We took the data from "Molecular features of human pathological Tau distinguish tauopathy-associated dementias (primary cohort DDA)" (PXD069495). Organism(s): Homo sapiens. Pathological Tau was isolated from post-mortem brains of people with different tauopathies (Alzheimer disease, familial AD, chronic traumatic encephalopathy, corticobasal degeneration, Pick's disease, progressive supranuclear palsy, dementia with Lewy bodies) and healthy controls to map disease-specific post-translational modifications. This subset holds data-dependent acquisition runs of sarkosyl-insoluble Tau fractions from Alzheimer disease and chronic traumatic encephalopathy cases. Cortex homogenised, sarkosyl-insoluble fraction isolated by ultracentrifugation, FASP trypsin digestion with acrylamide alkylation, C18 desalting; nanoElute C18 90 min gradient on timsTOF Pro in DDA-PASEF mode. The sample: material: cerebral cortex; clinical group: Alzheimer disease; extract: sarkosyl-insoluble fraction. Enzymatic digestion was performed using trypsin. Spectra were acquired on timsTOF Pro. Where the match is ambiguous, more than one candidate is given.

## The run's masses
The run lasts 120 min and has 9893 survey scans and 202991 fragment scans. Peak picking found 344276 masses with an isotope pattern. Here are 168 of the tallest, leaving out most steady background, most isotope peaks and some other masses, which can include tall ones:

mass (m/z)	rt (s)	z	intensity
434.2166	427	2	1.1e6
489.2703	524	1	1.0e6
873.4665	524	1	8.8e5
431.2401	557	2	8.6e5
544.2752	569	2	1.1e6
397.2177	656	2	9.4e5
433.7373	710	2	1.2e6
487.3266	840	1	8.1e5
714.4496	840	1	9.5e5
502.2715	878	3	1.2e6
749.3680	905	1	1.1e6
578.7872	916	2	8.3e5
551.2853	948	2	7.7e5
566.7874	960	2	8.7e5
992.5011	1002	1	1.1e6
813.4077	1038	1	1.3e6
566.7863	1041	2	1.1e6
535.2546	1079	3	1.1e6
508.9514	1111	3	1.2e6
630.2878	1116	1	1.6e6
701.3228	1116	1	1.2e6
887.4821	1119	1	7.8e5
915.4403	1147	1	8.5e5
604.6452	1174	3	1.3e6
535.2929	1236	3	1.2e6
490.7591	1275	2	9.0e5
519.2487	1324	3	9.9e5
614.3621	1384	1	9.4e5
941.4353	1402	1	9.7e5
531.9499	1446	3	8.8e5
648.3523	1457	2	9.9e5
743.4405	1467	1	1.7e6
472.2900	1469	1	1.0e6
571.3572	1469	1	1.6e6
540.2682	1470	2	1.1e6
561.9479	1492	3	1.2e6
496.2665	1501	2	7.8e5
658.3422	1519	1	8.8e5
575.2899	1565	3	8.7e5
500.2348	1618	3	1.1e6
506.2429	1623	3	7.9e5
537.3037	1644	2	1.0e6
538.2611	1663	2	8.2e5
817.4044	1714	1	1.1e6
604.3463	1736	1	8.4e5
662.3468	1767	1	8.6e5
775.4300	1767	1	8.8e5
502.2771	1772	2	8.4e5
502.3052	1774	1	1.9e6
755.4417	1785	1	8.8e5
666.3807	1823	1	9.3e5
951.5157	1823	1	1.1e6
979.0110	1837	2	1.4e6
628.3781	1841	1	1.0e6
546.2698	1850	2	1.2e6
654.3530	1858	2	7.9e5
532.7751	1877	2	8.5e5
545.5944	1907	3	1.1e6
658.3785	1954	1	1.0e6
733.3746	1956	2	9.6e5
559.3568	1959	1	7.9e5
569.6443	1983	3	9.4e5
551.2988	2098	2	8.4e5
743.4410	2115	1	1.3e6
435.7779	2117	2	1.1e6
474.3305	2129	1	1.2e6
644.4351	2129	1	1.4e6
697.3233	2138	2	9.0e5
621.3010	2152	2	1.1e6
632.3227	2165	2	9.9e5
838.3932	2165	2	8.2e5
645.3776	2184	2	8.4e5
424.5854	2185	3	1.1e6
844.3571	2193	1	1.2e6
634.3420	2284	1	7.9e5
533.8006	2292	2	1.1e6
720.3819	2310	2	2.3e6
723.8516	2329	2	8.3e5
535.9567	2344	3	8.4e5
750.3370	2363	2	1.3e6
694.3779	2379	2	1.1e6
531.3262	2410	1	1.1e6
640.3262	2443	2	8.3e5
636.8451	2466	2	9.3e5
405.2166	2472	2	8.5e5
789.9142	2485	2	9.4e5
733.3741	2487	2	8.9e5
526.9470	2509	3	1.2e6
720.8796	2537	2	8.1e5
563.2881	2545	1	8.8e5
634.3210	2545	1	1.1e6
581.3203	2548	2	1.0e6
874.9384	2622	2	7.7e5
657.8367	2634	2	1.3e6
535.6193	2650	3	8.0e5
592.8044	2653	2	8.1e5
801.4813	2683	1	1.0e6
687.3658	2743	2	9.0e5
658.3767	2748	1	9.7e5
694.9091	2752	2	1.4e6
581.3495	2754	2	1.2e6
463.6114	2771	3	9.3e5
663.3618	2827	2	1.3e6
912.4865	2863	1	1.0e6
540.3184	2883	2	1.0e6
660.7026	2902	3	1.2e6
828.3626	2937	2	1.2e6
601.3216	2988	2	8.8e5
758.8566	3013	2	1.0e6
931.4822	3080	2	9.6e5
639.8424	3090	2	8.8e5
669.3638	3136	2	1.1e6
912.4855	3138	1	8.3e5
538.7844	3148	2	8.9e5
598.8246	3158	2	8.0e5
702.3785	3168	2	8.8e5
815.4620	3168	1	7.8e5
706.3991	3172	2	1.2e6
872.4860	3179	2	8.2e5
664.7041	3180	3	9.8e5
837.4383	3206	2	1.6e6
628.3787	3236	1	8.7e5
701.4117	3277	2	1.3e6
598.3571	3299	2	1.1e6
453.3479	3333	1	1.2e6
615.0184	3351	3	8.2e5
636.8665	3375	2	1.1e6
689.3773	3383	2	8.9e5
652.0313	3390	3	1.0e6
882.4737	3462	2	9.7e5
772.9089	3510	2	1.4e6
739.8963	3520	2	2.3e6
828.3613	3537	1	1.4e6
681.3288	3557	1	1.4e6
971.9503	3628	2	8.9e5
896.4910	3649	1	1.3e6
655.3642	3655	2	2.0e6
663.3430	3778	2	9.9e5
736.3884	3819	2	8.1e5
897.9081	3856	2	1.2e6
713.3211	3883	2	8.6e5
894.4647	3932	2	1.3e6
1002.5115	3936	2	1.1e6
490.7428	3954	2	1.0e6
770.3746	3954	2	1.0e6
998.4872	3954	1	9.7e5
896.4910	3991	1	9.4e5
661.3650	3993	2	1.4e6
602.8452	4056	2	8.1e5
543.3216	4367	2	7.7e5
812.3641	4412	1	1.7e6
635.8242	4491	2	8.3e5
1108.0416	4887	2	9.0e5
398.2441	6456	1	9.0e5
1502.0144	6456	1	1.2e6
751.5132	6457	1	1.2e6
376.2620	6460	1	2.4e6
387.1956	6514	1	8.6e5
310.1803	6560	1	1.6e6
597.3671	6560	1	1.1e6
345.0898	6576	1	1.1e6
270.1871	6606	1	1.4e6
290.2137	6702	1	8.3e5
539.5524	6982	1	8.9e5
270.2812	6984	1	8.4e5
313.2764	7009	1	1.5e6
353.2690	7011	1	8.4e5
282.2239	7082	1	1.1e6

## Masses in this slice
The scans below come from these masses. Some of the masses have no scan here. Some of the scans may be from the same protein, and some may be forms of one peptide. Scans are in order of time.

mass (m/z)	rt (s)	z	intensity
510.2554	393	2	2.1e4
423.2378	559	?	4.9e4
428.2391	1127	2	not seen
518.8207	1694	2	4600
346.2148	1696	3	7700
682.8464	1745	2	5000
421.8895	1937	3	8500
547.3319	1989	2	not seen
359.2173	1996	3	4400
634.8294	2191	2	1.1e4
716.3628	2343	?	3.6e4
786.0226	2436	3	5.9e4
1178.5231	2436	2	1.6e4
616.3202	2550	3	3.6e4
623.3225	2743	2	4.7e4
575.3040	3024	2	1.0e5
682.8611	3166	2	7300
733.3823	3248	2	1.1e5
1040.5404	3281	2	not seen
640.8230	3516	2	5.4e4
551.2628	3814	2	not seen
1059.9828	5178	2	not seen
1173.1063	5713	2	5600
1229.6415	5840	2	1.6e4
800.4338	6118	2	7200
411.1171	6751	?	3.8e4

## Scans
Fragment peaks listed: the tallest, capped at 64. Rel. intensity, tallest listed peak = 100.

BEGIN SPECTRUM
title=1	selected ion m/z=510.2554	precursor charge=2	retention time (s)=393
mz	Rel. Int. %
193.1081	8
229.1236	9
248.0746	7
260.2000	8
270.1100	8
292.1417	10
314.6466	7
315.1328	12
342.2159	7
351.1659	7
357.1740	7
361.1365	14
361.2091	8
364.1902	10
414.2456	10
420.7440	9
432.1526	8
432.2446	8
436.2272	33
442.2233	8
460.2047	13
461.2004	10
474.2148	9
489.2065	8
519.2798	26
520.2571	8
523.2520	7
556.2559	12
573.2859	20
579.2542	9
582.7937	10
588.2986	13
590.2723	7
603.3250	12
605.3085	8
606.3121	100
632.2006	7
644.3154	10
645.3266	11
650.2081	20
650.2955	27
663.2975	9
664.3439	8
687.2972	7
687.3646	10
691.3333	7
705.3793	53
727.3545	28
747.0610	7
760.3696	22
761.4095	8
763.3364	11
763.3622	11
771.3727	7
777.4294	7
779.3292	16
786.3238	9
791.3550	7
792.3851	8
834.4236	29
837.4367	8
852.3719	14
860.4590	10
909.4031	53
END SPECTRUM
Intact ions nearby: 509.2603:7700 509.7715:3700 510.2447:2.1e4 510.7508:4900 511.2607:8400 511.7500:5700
Candidate: ANEVSSADVK, secure
Identified fragments: 315.13 = b3, 361.14 = int SSAD, 361.21 = y3, 432.24 = y4, 519.28 = y5, 588.30 = y6-18, 606.31 = y6, 687.36 = y7-18, 705.38 = y7, 834.42 = y8

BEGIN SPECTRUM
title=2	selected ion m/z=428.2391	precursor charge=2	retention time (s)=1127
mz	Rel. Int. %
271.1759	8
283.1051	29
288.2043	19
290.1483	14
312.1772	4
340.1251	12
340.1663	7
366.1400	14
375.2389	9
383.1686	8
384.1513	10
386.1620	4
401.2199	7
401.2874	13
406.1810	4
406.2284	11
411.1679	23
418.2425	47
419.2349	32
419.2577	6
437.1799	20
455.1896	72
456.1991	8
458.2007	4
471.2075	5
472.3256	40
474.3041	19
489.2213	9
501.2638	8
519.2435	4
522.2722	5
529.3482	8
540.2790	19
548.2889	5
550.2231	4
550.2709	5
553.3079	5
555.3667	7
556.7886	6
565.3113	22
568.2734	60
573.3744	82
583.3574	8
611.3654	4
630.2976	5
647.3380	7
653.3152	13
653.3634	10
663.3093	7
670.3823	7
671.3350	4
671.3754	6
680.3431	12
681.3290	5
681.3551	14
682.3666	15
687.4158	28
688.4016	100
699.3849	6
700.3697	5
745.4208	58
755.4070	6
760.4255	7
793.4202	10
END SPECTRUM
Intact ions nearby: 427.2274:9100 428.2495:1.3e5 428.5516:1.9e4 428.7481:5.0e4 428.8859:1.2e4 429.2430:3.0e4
Candidate: no peptide assigned

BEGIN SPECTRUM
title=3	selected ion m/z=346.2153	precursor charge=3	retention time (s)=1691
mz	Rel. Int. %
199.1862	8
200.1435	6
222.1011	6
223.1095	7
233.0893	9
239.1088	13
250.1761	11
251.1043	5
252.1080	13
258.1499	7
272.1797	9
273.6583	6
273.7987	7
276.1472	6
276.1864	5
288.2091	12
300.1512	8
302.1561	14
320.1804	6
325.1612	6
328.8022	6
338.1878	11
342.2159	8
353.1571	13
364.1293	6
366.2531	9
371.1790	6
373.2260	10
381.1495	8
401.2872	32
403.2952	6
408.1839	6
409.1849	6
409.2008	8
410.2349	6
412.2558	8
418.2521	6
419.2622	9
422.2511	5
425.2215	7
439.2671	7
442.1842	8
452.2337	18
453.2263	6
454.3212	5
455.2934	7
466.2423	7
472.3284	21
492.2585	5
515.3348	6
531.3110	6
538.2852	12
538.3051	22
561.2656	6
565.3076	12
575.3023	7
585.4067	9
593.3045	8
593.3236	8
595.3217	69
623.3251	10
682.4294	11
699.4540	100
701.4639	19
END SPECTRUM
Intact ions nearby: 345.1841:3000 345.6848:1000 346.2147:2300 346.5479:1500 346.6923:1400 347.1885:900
Candidate: VTHNIALLR, probable
Identified fragments: 338.19 = b3, 353.16 = int THN, 401.29 = y3, 412.26 = int NIAL, 452.23 = b4, 455.29 = y4-17, 466.24 = int THNI, 472.33 = y4, 565.31 = b5, 585.41 = y5, 682.43 = y6-17, 699.45 = y6

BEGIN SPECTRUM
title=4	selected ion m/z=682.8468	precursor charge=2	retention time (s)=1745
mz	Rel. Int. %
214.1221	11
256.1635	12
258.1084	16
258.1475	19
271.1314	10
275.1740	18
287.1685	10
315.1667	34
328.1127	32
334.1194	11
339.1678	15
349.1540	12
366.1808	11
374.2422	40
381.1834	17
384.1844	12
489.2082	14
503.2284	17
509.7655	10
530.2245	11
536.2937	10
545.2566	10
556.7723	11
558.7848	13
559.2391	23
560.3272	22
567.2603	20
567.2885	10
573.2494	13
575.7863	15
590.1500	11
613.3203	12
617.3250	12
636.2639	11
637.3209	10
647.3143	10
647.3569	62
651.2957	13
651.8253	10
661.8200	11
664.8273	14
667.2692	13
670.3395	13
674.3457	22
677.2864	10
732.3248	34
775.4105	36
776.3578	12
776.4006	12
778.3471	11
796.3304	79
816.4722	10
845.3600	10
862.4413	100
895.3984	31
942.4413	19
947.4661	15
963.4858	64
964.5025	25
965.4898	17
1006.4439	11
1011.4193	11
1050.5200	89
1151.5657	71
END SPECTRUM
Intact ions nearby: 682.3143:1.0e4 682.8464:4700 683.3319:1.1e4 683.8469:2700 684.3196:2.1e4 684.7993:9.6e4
Candidate: GGVTSTSQSWVQK, secure
Identified fragments: 214.12 = b3, 258.15 = y2-17, 275.17 = y2, 315.17 = b4, 374.24 = y3, 384.18 = b5-18, 489.21 = int SQSW, 560.33 = y4, 567.29 = y10-18(2+), 647.36 = y5, 775.41 = y6, 862.44 = y7, 963.49 = y8, 1050.52 = y9, 1151.57 = y10

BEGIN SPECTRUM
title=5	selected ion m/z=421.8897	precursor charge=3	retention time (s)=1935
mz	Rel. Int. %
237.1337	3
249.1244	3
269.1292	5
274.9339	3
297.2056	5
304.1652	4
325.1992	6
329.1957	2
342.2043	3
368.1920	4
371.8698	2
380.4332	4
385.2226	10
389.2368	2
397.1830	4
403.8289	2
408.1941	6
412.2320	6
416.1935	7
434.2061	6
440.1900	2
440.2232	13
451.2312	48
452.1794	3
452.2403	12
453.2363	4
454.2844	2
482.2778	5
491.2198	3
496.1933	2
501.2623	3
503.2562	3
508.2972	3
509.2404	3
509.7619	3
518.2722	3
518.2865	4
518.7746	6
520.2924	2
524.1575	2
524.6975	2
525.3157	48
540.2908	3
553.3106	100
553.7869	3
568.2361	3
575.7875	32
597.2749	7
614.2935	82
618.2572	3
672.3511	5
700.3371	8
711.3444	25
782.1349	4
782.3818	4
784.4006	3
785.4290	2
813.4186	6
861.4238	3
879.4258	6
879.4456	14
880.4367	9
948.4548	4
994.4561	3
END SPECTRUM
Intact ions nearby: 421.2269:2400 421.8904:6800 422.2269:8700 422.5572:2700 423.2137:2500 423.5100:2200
Candidate: IDRPAPYFER, secure
Identified fragments: 304.17 = y2, 325.20 = int RPA, 368.19 = b3-17, 385.22 = b3, 408.19 = int PYF, 434.21 = y3-17, 440.22 = y7(2+), 451.23 = y3, 482.28 = b4, 509.76 = y8-17(2+), 518.27 = y8(2+), 525.32 = a5, 553.31 = b5, 575.79 = y9(2+), 597.27 = y4-17, 614.29 = y4, 711.34 = y5, 782.38 = y6, 785.43 = a7, 813.42 = b7, 861.42 = y7-18, 879.45 = y7

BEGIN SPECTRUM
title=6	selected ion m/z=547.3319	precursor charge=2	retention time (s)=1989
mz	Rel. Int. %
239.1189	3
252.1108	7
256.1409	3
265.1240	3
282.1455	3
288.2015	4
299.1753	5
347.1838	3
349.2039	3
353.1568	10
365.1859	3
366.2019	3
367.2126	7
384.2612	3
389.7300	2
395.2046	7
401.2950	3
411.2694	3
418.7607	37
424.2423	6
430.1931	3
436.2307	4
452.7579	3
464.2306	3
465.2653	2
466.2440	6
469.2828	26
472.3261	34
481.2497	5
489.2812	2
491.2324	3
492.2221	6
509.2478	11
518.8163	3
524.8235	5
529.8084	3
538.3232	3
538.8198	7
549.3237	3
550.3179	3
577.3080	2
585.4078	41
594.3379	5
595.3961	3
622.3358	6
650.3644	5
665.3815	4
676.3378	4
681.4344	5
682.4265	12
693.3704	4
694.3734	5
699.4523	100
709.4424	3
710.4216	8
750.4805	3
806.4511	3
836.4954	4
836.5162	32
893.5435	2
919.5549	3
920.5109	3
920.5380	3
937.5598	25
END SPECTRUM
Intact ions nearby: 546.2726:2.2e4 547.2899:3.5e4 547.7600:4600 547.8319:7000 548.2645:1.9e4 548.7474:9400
Against scan 3, this peptide measures about 57.03 Da heavier. The peaks in common include scan 3's y3, y4, y5 and y6. Shifted by that mass: scan 3's b3 to 395.20 (b4 here), b4 to 509.25 (b5 here), b5 to 622.34 (b6 here).
Candidate: GVTHNIALLR, secure
Identified fragments: 252.11 = int HN, 288.20 = y2, 347.18 = b7(2+), 353.16 = int THN, 367.21 = a4, 384.26 = y3-17, 395.20 = b4, 401.30 = y3, 418.76 = y7(2+), 436.23 = int HNIA, 466.24 = int THNI, 469.28 = y8(2+), 472.33 = y4, 481.25 = a5, 491.23 = b5-18, 492.22 = b5-17, 509.25 = b5, 518.82 = y9(2+), 538.32 = p-18(2+), 538.82 = p-17(2+), 585.41 = y5, 594.34 = a6, 622.34 = b6, 676.34 = b7-17, 682.43 = y6-17, 693.37 = b7, 699.45 = y6, 806.45 = b8, 836.52 = y7, 919.55 = y8-18, 920.54 = y8-17, 937.56 = y8

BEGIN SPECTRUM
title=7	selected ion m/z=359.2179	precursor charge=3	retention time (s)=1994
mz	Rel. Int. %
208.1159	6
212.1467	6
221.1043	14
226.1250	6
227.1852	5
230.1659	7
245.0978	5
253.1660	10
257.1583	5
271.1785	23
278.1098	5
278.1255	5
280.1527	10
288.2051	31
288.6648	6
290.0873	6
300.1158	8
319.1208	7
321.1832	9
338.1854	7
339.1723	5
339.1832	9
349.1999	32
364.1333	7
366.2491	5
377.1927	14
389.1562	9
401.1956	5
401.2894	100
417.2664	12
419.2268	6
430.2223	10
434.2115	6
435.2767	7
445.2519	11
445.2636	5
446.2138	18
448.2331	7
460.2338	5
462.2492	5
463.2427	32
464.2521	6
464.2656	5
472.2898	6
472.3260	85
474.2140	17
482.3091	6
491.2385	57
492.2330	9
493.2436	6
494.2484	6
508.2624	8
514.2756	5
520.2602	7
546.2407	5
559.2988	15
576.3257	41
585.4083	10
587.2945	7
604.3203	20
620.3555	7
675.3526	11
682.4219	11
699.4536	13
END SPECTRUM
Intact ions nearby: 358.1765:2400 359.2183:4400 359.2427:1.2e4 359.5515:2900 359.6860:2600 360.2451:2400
Compared with scan 6, this peptide measures about 18.02 Da lighter. Recurring here: that scan's y2, y3, y4, y5 and y6. Shifted by that mass: that scan's b4 to 377.19, b5 to 491.24, b6 to 604.32, b7 to 675.35.
Candidate: GVT[Dehydrated]HNIALLR, probable
Identified fragments: 221.10 = int T[Dehydrated]H, 271.18 = y2-17, 288.21 = y2, 338.19 = b7(2+), 349.20 = a4, 377.19 = b4, 401.29 = y3, 448.23 = int T[Dehydrated]HNI, 463.24 = a5, 472.33 = y4, 474.21 = b5-17, 491.24 = b5, 576.33 = a6, 585.41 = y5, 587.29 = b6-17, 604.32 = b6, 675.35 = b7, 682.42 = y6-17, 699.45 = y6

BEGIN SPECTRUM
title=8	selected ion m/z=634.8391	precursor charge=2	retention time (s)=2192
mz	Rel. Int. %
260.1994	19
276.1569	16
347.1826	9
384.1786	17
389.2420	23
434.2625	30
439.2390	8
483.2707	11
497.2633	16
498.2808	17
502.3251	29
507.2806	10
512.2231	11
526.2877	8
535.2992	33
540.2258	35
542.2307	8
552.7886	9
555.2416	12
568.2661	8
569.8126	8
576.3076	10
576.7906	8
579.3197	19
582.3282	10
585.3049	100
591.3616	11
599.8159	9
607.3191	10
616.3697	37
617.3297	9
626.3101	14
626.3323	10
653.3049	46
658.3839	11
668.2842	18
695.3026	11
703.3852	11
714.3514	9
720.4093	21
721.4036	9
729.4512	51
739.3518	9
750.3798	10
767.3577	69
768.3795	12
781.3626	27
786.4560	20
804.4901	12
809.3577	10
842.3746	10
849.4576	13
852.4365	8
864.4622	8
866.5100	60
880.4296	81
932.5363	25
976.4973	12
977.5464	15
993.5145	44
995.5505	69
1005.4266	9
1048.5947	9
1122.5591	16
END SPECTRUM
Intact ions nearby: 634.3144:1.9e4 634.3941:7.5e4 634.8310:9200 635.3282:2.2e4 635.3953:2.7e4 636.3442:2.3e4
Candidate: VC[Propionamide]EHLNLLEK, secure
Identified fragments: 276.16 = y2, 384.18 = b6(2+), 389.24 = y3, 497.26 = b8(2+), 498.28 = y8(2+), 502.33 = y4, 540.23 = b4, 552.79 = b9-18(2+), 576.31 = y9-18(2+), 576.79 = y9-17(2+), 585.30 = y9(2+), 616.37 = y5, 626.33 = p-17(2+), 653.30 = b5, 729.45 = y6, 739.35 = a6, 767.36 = b6, 852.44 = a7, 866.51 = y7, 880.43 = b7, 976.50 = b8-17, 977.55 = y8-18, 993.51 = b8, 995.55 = y8, 1122.56 = b9

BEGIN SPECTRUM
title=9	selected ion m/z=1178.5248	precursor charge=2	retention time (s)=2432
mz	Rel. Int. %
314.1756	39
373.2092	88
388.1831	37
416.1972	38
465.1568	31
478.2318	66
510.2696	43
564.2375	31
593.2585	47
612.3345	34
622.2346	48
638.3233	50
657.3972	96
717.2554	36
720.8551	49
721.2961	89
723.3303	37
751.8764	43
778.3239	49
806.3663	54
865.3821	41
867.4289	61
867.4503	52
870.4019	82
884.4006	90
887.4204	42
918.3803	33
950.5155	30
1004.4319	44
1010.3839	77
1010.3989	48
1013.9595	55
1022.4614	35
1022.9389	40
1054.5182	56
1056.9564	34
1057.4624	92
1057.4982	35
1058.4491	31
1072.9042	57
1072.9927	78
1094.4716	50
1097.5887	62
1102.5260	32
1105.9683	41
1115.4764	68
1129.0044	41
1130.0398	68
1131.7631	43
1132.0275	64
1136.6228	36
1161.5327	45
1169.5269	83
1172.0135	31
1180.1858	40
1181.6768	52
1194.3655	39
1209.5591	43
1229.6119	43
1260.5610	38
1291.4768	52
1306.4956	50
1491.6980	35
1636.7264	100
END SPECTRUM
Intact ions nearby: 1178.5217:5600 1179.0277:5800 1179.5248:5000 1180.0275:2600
Candidate: VDVYDEGSYTC[Propionamide]SVQTQHEPK, secure
Identified fragments: 314.18 = b3, 373.21 = y3, 510.27 = y4, 638.32 = y5, 721.30 = b6, 778.32 = b7, 867.43 = y7, 1010.40 = b9-18, 1056.96 = b18(2+), 1129.00 = y19(2+), 1169.53 = p-18(2+), 1209.56 = y10-18, 1491.70 = y12

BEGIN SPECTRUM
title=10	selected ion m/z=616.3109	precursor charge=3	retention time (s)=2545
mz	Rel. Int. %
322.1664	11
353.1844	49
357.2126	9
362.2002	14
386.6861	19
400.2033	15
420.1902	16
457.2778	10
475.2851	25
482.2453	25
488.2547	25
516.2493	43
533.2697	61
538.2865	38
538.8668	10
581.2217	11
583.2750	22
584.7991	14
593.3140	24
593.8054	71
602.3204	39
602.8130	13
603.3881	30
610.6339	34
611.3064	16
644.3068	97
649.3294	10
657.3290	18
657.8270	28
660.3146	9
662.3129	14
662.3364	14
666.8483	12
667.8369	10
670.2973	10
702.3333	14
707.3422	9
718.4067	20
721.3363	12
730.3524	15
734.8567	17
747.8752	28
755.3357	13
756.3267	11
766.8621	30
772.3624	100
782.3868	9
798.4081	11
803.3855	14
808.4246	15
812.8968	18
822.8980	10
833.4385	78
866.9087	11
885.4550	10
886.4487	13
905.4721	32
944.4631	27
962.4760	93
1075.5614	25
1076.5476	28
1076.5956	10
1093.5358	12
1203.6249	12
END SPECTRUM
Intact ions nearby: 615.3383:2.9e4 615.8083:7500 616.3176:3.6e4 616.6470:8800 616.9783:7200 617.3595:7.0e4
Candidate: QLE[Dehydrated]YQQLEDDKLSQK, probable
Identified fragments: 353.18 = b3, 357.21 = int DKL, 362.20 = y3, 420.19 = int YQQ, 457.28 = y4-18, 475.29 = y4, 488.25 = a4, 516.25 = b4, 533.27 = int YQQL, 538.29 = y9(2+), 593.31 = y10-18(2+), 593.81 = y10-17(2+), 602.32 = y10(2+), 603.39 = y5, 610.63 = p-17(3+), 644.31 = b5, 657.33 = y11-18(2+), 657.83 = y11-17(2+), 718.41 = y6, 734.86 = b12-17(2+), 747.88 = y12(2+), 755.34 = b6-17, 772.36 = b6, 803.39 = y13(2+), 833.44 = y7, 885.46 = b7, 944.46 = y8-18, 962.48 = y8, 1075.56 = y9, 1203.62 = y10

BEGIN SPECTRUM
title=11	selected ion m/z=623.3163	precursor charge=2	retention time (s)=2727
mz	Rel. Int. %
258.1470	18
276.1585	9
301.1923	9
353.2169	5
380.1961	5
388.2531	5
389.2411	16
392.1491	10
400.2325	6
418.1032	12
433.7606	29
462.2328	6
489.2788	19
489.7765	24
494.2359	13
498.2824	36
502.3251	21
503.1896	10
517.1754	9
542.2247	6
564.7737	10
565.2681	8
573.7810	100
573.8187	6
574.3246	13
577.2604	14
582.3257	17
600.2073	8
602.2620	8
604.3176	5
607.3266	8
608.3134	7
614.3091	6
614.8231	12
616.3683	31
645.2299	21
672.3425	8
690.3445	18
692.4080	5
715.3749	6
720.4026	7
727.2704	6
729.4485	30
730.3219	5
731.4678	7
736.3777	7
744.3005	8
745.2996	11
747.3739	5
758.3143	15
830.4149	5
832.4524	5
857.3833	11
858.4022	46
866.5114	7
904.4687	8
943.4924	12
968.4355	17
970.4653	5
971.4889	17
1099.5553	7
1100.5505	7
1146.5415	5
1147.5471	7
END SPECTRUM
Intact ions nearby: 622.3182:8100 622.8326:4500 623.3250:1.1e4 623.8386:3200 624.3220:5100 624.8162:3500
Relative to scan 8, the neutral mass is about 23.05 Da lighter. Shared peaks include that scan's y2, y3, y4, y5, y6, y7 and y8(2+). Moved by the same mass, divided by the ion's charge: scan 8's b4 to 517.18, b6 to 744.30, b7 to 857.38, b8 to 970.47, y9(2+) to 573.78.
Candidate: VC[Trioxidation]EHLNLLEK, probable
Identified fragments: 258.15 = y2-18, 276.16 = y2, 380.20 = int EHL, 389.24 = y3, 418.10 = int C[Trioxidation]EH, 433.76 = y7(2+), 489.28 = y8-18(2+), 489.78 = y8-18(2+)+i, 494.24 = int EHLN, 498.28 = y8(2+), 502.33 = y4, 517.18 = b4, 564.77 = y9-18(2+), 565.27 = y9-17(2+), 573.78 = y9(2+), 614.31 = p-18(2+), 616.37 = y5, 727.27 = b6-17, 729.45 = y6, 744.30 = b6, 857.38 = b7, 866.51 = y7, 970.47 = b8, 1146.54 = y9

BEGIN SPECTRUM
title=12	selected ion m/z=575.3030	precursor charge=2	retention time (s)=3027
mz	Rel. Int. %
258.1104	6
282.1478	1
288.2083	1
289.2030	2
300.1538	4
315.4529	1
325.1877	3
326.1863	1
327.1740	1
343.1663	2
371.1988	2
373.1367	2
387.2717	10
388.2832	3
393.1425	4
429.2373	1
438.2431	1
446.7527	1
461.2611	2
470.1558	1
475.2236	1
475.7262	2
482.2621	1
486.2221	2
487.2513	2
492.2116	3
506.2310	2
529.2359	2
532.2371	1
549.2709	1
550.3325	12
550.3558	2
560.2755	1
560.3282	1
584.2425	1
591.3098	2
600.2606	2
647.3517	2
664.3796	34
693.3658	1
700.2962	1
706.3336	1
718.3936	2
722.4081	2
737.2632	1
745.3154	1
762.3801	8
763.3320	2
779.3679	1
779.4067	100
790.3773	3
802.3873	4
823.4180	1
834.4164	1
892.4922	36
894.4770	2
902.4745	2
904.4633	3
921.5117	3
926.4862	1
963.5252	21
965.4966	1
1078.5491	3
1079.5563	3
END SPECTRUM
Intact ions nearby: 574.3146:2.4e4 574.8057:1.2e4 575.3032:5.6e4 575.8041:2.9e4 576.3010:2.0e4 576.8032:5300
Candidate: ADALDNYVIR, secure
Identified fragments: 258.11 = b3, 288.21 = y2, 300.15 = int DAL, 371.20 = b4, 387.27 = y3, 393.14 = int DNY, 438.24 = y7-17(2+), 446.75 = y7(2+), 482.26 = y8(2+), 486.22 = b5, 492.21 = int DNYV, 550.33 = y4, 600.26 = b6, 647.35 = y5-17, 664.38 = y5, 745.32 = b7-18, 762.38 = y6-17, 763.33 = b7, 779.41 = y6, 892.49 = y7, 963.53 = y8, 1078.55 = y9

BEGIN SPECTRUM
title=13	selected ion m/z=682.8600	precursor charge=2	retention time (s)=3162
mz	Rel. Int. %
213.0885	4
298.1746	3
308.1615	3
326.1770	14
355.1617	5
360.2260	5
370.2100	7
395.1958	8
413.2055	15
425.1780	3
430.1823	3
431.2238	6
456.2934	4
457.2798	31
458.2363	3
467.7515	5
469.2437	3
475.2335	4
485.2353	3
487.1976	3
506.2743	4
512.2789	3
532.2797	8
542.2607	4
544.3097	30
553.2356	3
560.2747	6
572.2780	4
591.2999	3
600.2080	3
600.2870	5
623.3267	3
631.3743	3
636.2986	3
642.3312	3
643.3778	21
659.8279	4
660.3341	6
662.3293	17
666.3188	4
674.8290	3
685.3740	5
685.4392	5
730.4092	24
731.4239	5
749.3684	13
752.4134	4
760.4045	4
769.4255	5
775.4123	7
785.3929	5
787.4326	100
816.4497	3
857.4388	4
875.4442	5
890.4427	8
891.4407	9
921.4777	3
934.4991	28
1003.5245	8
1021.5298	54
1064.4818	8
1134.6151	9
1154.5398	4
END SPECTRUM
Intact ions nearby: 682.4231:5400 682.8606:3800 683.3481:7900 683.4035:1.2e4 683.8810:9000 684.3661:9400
Candidate: ETISFGSVSPGGVK, secure
Identified fragments: 213.09 = b2-18, 360.23 = y4, 413.21 = b4-18, 457.28 = y5, 467.75 = y10(2+), 544.31 = y6, 560.27 = b5-18, 643.38 = y7, 730.41 = y8, 769.43 = y9-18, 787.43 = y9, 934.50 = y10, 1003.52 = y11-18, 1021.53 = y11, 1134.62 = y12

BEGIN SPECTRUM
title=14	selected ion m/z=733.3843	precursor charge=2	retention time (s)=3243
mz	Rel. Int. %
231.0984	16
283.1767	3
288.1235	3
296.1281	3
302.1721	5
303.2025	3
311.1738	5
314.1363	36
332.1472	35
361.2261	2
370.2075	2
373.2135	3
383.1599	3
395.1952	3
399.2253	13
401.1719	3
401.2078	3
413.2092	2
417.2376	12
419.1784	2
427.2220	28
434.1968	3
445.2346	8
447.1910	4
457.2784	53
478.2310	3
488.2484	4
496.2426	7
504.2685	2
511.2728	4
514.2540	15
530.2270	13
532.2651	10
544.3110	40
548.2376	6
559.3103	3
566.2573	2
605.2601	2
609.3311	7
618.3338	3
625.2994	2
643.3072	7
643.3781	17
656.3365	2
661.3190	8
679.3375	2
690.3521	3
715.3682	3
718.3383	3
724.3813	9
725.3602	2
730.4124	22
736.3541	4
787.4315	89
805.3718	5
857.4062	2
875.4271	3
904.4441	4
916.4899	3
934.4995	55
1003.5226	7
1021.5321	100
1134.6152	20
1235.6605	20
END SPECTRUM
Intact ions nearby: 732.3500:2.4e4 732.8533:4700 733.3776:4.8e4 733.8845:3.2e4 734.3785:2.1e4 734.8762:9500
Relative to scan 13, this peptide measures about 101.05 Da heavier. Recurring here: scan 13's y5, y6, y7, y8, y9, y10, y11 and y12.
Candidate: TETISFGSVSPGGVK, secure
Identified fragments: 231.10 = b2, 302.17 = int TIS, 303.20 = y3, 311.17 = int PGGV, 314.14 = b3-18, 332.15 = b3, 417.24 = a4, 427.22 = b4-18, 445.23 = b4, 457.28 = y5, 504.27 = a5, 511.27 = y11(2+), 514.25 = b5-18, 532.27 = b5, 544.31 = y6, 609.33 = y13-18(2+), 618.33 = y13(2+), 643.38 = y7, 661.32 = b6-18, 679.34 = b6, 718.34 = b7-18, 724.38 = p-18(2+), 730.41 = y8, 736.35 = b7, 787.43 = y9, 805.37 = b8-18, 904.44 = b9-18, 916.49 = y10-18, 934.50 = y10, 1003.52 = y11-18, 1021.53 = y11, 1134.62 = y12, 1235.66 = y13

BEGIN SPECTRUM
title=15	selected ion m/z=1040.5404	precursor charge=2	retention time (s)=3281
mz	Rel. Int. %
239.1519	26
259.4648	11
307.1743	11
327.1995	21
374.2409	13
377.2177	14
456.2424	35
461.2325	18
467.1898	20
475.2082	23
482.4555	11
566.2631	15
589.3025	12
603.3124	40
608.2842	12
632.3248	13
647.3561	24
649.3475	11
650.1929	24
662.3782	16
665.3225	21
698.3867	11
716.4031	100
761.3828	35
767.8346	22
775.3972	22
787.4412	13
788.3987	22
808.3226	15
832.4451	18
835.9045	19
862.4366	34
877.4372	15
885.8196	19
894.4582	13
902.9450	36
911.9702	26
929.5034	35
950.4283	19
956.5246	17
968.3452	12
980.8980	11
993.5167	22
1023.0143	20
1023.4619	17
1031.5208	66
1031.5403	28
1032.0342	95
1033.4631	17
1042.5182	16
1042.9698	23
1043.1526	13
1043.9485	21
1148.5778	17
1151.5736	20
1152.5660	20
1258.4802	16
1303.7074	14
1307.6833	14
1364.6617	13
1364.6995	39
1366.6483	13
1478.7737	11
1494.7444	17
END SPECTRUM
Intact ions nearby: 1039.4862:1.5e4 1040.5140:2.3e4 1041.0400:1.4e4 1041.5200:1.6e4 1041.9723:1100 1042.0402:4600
Against scan 4, the neutral mass is about 715.39 Da heavier. Recurring here: scan 4's y3, y5, y6, y7 and y10. Moved by the same mass: scan 4's b3 to 929.50 (b9 here).
Candidate: KPTEFIGGVTSTSQSWVQK, secure
Identified fragments: 327.20 = b3, 374.24 = y3, 456.24 = b4, 603.31 = b5, 647.36 = y5, 698.39 = b6-18, 716.40 = b6, 775.40 = y6, 862.44 = y7, 877.44 = y16(2+), 894.46 = b17-18(2+), 929.50 = b9, 1031.54 = p-18(2+), 1032.03 = p-17(2+), 1151.57 = y10, 1307.68 = y12, 1364.66 = y13

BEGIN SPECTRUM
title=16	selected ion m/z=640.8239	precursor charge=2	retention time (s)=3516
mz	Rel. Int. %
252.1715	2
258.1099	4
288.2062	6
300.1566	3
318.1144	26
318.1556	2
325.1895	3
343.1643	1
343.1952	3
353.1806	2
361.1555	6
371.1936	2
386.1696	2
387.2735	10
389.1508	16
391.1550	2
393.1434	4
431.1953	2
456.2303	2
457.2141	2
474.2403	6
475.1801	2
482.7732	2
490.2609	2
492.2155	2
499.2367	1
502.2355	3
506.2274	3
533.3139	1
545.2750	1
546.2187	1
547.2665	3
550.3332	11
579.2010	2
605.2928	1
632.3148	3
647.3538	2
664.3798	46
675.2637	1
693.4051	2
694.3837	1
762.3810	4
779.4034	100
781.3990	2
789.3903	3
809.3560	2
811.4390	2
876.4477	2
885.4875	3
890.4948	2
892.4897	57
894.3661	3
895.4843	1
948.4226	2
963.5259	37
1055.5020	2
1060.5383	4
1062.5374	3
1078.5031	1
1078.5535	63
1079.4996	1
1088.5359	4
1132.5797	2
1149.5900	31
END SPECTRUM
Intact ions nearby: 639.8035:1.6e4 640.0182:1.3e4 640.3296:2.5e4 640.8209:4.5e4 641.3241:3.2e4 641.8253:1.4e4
Compared with scan 12, this peptide measures about 131.04 Da heavier. The peaks in common include scan 12's y2, y3, y4, y5, y6, y7, y8 and y9. Moved by the same mass: scan 12's b3 to 389.15 (b4 here), b4 to 502.24 (b5 here), b7 to 894.37 (b8 here).
Candidate: MADALDNYVIR, secure
Identified fragments: 258.11 = int ADA, 288.21 = y2, 300.16 = int DAL, 318.11 = b3, 343.16 = int LDN, 361.16 = a4, 371.19 = int ADAL, 387.27 = y3, 389.15 = b4, 393.14 = int DNY, 474.24 = a5, 502.24 = b5, 506.23 = int LDNY, 533.31 = y4-17, 550.33 = y4, 632.31 = p-17(2+), 647.35 = y5-17, 664.38 = y5, 762.38 = y6-17, 779.40 = y6, 892.49 = y7, 894.37 = b8, 963.53 = y8, 1060.54 = y9-18, 1078.55 = y9, 1132.58 = y10-17, 1149.59 = y10

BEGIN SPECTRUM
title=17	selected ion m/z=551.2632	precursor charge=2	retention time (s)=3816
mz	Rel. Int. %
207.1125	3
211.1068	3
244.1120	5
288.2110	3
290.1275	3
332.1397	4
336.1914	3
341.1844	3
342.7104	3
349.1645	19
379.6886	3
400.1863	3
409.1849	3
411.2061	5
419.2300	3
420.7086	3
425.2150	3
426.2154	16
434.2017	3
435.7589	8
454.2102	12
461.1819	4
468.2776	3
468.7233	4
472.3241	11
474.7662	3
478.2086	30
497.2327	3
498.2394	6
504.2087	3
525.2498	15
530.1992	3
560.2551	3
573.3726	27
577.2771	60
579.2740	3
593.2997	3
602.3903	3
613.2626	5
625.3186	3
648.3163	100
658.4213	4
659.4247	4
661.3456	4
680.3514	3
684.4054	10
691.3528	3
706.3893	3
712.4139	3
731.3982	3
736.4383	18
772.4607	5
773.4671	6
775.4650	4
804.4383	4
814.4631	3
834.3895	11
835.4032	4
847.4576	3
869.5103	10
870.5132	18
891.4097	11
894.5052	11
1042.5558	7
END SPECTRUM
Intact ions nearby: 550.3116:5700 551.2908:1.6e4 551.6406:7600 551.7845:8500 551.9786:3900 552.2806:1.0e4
Candidate: IN[Ammonia-loss]GWAVEC[Propionamide]R, favoured
Identified fragments: 211.11 = b2, 332.14 = y2-17, 349.16 = y2, 409.18 = y6-17(2+), 426.22 = a4, 454.21 = b4, 461.18 = y3-17, 478.21 = y3, 525.25 = b5, 560.26 = y4-17, 577.28 = y4, 648.32 = y5, 834.39 = y6, 891.41 = y7

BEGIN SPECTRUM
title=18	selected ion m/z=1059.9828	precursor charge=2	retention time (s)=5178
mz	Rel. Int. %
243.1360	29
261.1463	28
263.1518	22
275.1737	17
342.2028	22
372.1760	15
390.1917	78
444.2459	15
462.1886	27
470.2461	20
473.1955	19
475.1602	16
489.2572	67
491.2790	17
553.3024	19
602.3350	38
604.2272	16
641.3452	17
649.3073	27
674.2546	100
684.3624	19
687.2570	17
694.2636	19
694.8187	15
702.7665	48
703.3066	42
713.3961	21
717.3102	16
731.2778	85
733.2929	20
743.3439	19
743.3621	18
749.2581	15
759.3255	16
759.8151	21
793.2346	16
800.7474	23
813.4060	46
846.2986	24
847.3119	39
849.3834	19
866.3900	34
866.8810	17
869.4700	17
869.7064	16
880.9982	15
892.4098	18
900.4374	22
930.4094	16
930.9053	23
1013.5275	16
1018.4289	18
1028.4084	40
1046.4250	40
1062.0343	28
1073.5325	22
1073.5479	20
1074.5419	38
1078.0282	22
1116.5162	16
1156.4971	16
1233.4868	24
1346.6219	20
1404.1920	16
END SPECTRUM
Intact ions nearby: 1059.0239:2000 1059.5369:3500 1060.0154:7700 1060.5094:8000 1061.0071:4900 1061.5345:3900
Candidate: SVHC[Trioxidation]QAGDTVGEGDLLVELE, probable
Identified fragments: 243.14 = y2-18, 261.15 = y2, 342.20 = int DLL, 372.18 = y3-18, 390.19 = y3, 475.16 = b4, 489.26 = y4, 602.34 = y5, 674.25 = b6, 694.26 = b14-17(2+), 702.77 = b14(2+), 731.28 = b7, 759.33 = b15(2+), 846.30 = b8, 869.47 = y8-18, 1018.43 = a10, 1028.41 = b10-18, 1046.43 = b10, 1073.53 = y10

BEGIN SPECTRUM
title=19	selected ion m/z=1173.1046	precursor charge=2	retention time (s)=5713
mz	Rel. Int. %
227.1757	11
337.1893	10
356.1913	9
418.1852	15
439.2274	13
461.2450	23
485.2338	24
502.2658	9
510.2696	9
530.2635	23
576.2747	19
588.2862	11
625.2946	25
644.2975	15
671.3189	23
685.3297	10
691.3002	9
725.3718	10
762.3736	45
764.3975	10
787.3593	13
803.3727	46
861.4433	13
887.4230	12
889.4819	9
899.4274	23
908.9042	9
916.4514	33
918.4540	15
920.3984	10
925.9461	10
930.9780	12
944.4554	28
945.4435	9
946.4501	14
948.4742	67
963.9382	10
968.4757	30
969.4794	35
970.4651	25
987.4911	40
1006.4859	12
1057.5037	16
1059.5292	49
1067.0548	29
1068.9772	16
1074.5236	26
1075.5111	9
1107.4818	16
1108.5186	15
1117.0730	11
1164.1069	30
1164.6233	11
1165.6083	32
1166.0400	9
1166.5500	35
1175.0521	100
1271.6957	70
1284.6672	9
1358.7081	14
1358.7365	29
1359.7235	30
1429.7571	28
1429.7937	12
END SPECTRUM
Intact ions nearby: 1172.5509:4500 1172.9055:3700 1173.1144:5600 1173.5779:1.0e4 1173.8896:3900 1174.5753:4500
Candidate: NVTSTWNLASPLLSVSVDGTQR, probable
Identified fragments: 227.18 = int LL, 461.25 = y4, 485.23 = b5-18, 576.27 = y5, 671.32 = b6-18, 762.37 = y7, 803.37 = b7, 861.44 = y8, 899.43 = b8-17, 916.45 = b8, 948.47 = y9, 969.48 = b9-18, 970.47 = b9-17, 987.49 = b9, 1057.50 = b10-17, 1074.52 = b10, 1164.11 = p-18(2+), 1271.70 = y12, 1284.67 = b12, 1358.74 = y13, 1429.76 = y14

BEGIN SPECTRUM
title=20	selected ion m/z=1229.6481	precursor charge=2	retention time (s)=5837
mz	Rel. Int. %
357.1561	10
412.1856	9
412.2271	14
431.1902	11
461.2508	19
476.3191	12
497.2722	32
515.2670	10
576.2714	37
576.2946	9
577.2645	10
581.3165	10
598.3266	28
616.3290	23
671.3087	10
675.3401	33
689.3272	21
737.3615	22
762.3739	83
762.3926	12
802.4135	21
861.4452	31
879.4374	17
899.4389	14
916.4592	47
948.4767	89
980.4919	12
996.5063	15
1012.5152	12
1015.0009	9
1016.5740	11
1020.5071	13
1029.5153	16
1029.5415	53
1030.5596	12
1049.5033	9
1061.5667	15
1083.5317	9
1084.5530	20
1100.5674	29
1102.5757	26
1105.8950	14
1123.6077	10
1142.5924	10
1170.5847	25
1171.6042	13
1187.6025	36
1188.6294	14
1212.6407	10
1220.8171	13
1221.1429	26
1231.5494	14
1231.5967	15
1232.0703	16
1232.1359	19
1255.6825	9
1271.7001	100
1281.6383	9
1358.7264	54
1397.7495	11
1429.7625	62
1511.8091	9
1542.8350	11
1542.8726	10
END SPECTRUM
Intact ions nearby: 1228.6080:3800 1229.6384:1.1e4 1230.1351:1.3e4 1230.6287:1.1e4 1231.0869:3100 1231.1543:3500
Relative to scan 19, the neutral mass is about 113.09 Da heavier. Shared peaks include that scan's y4, y5, y7, y8, y9, y12, y13 and y14. Shifted by that mass: that scan's b7 to 916.46 (b8 here), b8 to 1029.54 (b9 here), b9 to 1100.57 (b10 here), b10 to 1187.60 (b11 here), b12 to 1397.75 (b13 here).
Candidate: LNVTSTWNLASPLLSVSVDGTQR, secure
Identified fragments: 461.25 = y4, 497.27 = b5-18, 576.27 = y5, 598.33 = b6-18, 616.33 = b6, 675.34 = y6, 762.37 = y7, 802.41 = b7, 861.45 = y8, 899.44 = b8-17, 916.46 = b8, 948.48 = y9, 1012.52 = b9-17, 1029.54 = b9, 1061.57 = y10, 1083.53 = b10-17, 1100.57 = b10, 1170.58 = b11-17, 1187.60 = b11, 1221.14 = p-17(2+), 1271.70 = y12, 1358.73 = y13, 1397.75 = b13, 1429.76 = y14, 1542.84 = y15

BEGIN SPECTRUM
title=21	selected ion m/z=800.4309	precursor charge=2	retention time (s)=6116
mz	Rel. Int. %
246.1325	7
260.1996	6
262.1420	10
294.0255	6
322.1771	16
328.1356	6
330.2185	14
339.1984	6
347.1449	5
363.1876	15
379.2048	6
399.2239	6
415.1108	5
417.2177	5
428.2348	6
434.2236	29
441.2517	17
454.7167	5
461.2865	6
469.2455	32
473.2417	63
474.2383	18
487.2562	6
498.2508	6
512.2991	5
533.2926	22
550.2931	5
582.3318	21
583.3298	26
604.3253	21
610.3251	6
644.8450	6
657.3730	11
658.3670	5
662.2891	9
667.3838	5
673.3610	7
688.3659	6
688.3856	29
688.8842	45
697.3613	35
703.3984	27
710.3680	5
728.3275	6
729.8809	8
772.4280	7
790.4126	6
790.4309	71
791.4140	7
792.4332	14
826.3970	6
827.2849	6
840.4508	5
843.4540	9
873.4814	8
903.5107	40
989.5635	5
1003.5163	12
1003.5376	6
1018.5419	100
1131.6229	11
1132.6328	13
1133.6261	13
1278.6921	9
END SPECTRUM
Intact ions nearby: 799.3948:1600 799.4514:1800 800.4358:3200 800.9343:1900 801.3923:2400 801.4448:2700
Candidate: [Gln->pyro-Glu]-QLPFIDISVAVATDK, secure
Identified fragments: 262.14 = y2, 322.18 = b3, 363.19 = y3, 434.22 = y4, 441.25 = a4, 469.25 = b4, 473.24 = int PFID, 533.29 = y5, 582.33 = b5, 604.33 = y6, 688.39 = y13(2+), 688.88 = y13(2+)+i, 697.36 = b6, 703.40 = y7, 772.43 = y8-18, 790.43 = y8, 792.43 = b7-18, 903.51 = y9, 1018.54 = y10, 1131.62 = y11, 1132.63 = y11+i, 1133.63 = y11+2i, 1278.69 = y12

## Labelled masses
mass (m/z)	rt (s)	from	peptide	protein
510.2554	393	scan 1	ANEVSSADVK	LSAMP
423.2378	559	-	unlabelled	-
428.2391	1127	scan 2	unlabelled	-
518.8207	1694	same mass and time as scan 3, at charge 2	VTHNIALLR	PCCA
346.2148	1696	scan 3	VTHNIALLR	PCCA
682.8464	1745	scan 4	GGVTSTSQSWVQK	EPB41L3
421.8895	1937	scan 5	IDRPAPYFER	EPB41L3
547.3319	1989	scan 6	GVTHNIALLR	PCCA
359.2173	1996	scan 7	GVT[Dehydrated]HNIALLR	PCCA
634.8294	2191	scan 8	VC[Propionamide]EHLNLLEK	EPB41L3 (or a close relative)
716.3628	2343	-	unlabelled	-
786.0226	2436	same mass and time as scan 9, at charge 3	VDVYDEGSYTC[Propionamide]SVQTQHEPK	LSAMP
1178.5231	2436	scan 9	VDVYDEGSYTC[Propionamide]SVQTQHEPK	LSAMP
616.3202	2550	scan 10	QLE[Dehydrated]YQQLEDDKLSQK	EPB41L3
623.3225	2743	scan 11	VC[Trioxidation]EHLNLLEK	EPB41L3 (or a close relative)
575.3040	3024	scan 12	ADALDNYVIR	PCCA
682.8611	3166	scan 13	ETISFGSVSPGGVK	EPB41L3
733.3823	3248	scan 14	TETISFGSVSPGGVK	EPB41L3
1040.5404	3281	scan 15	KPTEFIGGVTSTSQSWVQK	EPB41L3
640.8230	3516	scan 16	MADALDNYVIR	PCCA
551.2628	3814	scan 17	IN[Ammonia-loss]GWAVEC[Propionamide]R (uncertain)	PCCA, if the peptide is right
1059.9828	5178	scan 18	SVHC[Trioxidation]QAGDTVGEGDLLVELE	PCCA
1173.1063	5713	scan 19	NVTSTWNLASPLLSVSVDGTQR	PCCA
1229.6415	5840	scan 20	LNVTSTWNLASPLLSVSVDGTQR	PCCA
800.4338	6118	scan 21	[Gln->pyro-Glu]-QLPFIDISVAVATDK	PDHX
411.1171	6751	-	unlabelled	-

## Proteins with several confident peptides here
- Scans 1 and 9: 2 peptides of Limbic system-associated membrane protein (LSAMP, Q13449). These scans cover residues 101-120 and 200-209 of its 338 residues.
- Scans 3, 6, 7, 12, 16, 18, 19 and 20: 7 peptides of Propionyl-CoA carboxylase alpha chain, mitochondrial (PCCA, P05165). These scans cover residues 466-486, 590-612 and 709-728 of its 728 residues. Scan 17 may belong here too.
- Scans 4, 5, 8, 10, 11, 13, 14 and 15: 7 peptides of Band 4.1-like protein 3 (EPB41L3, Q9Y2J2). These scans cover residues 76-90, 139-148, 423-432, 807-825 and 953-967 of its 1087 residues. 1 of the peptides could also come from a close relative.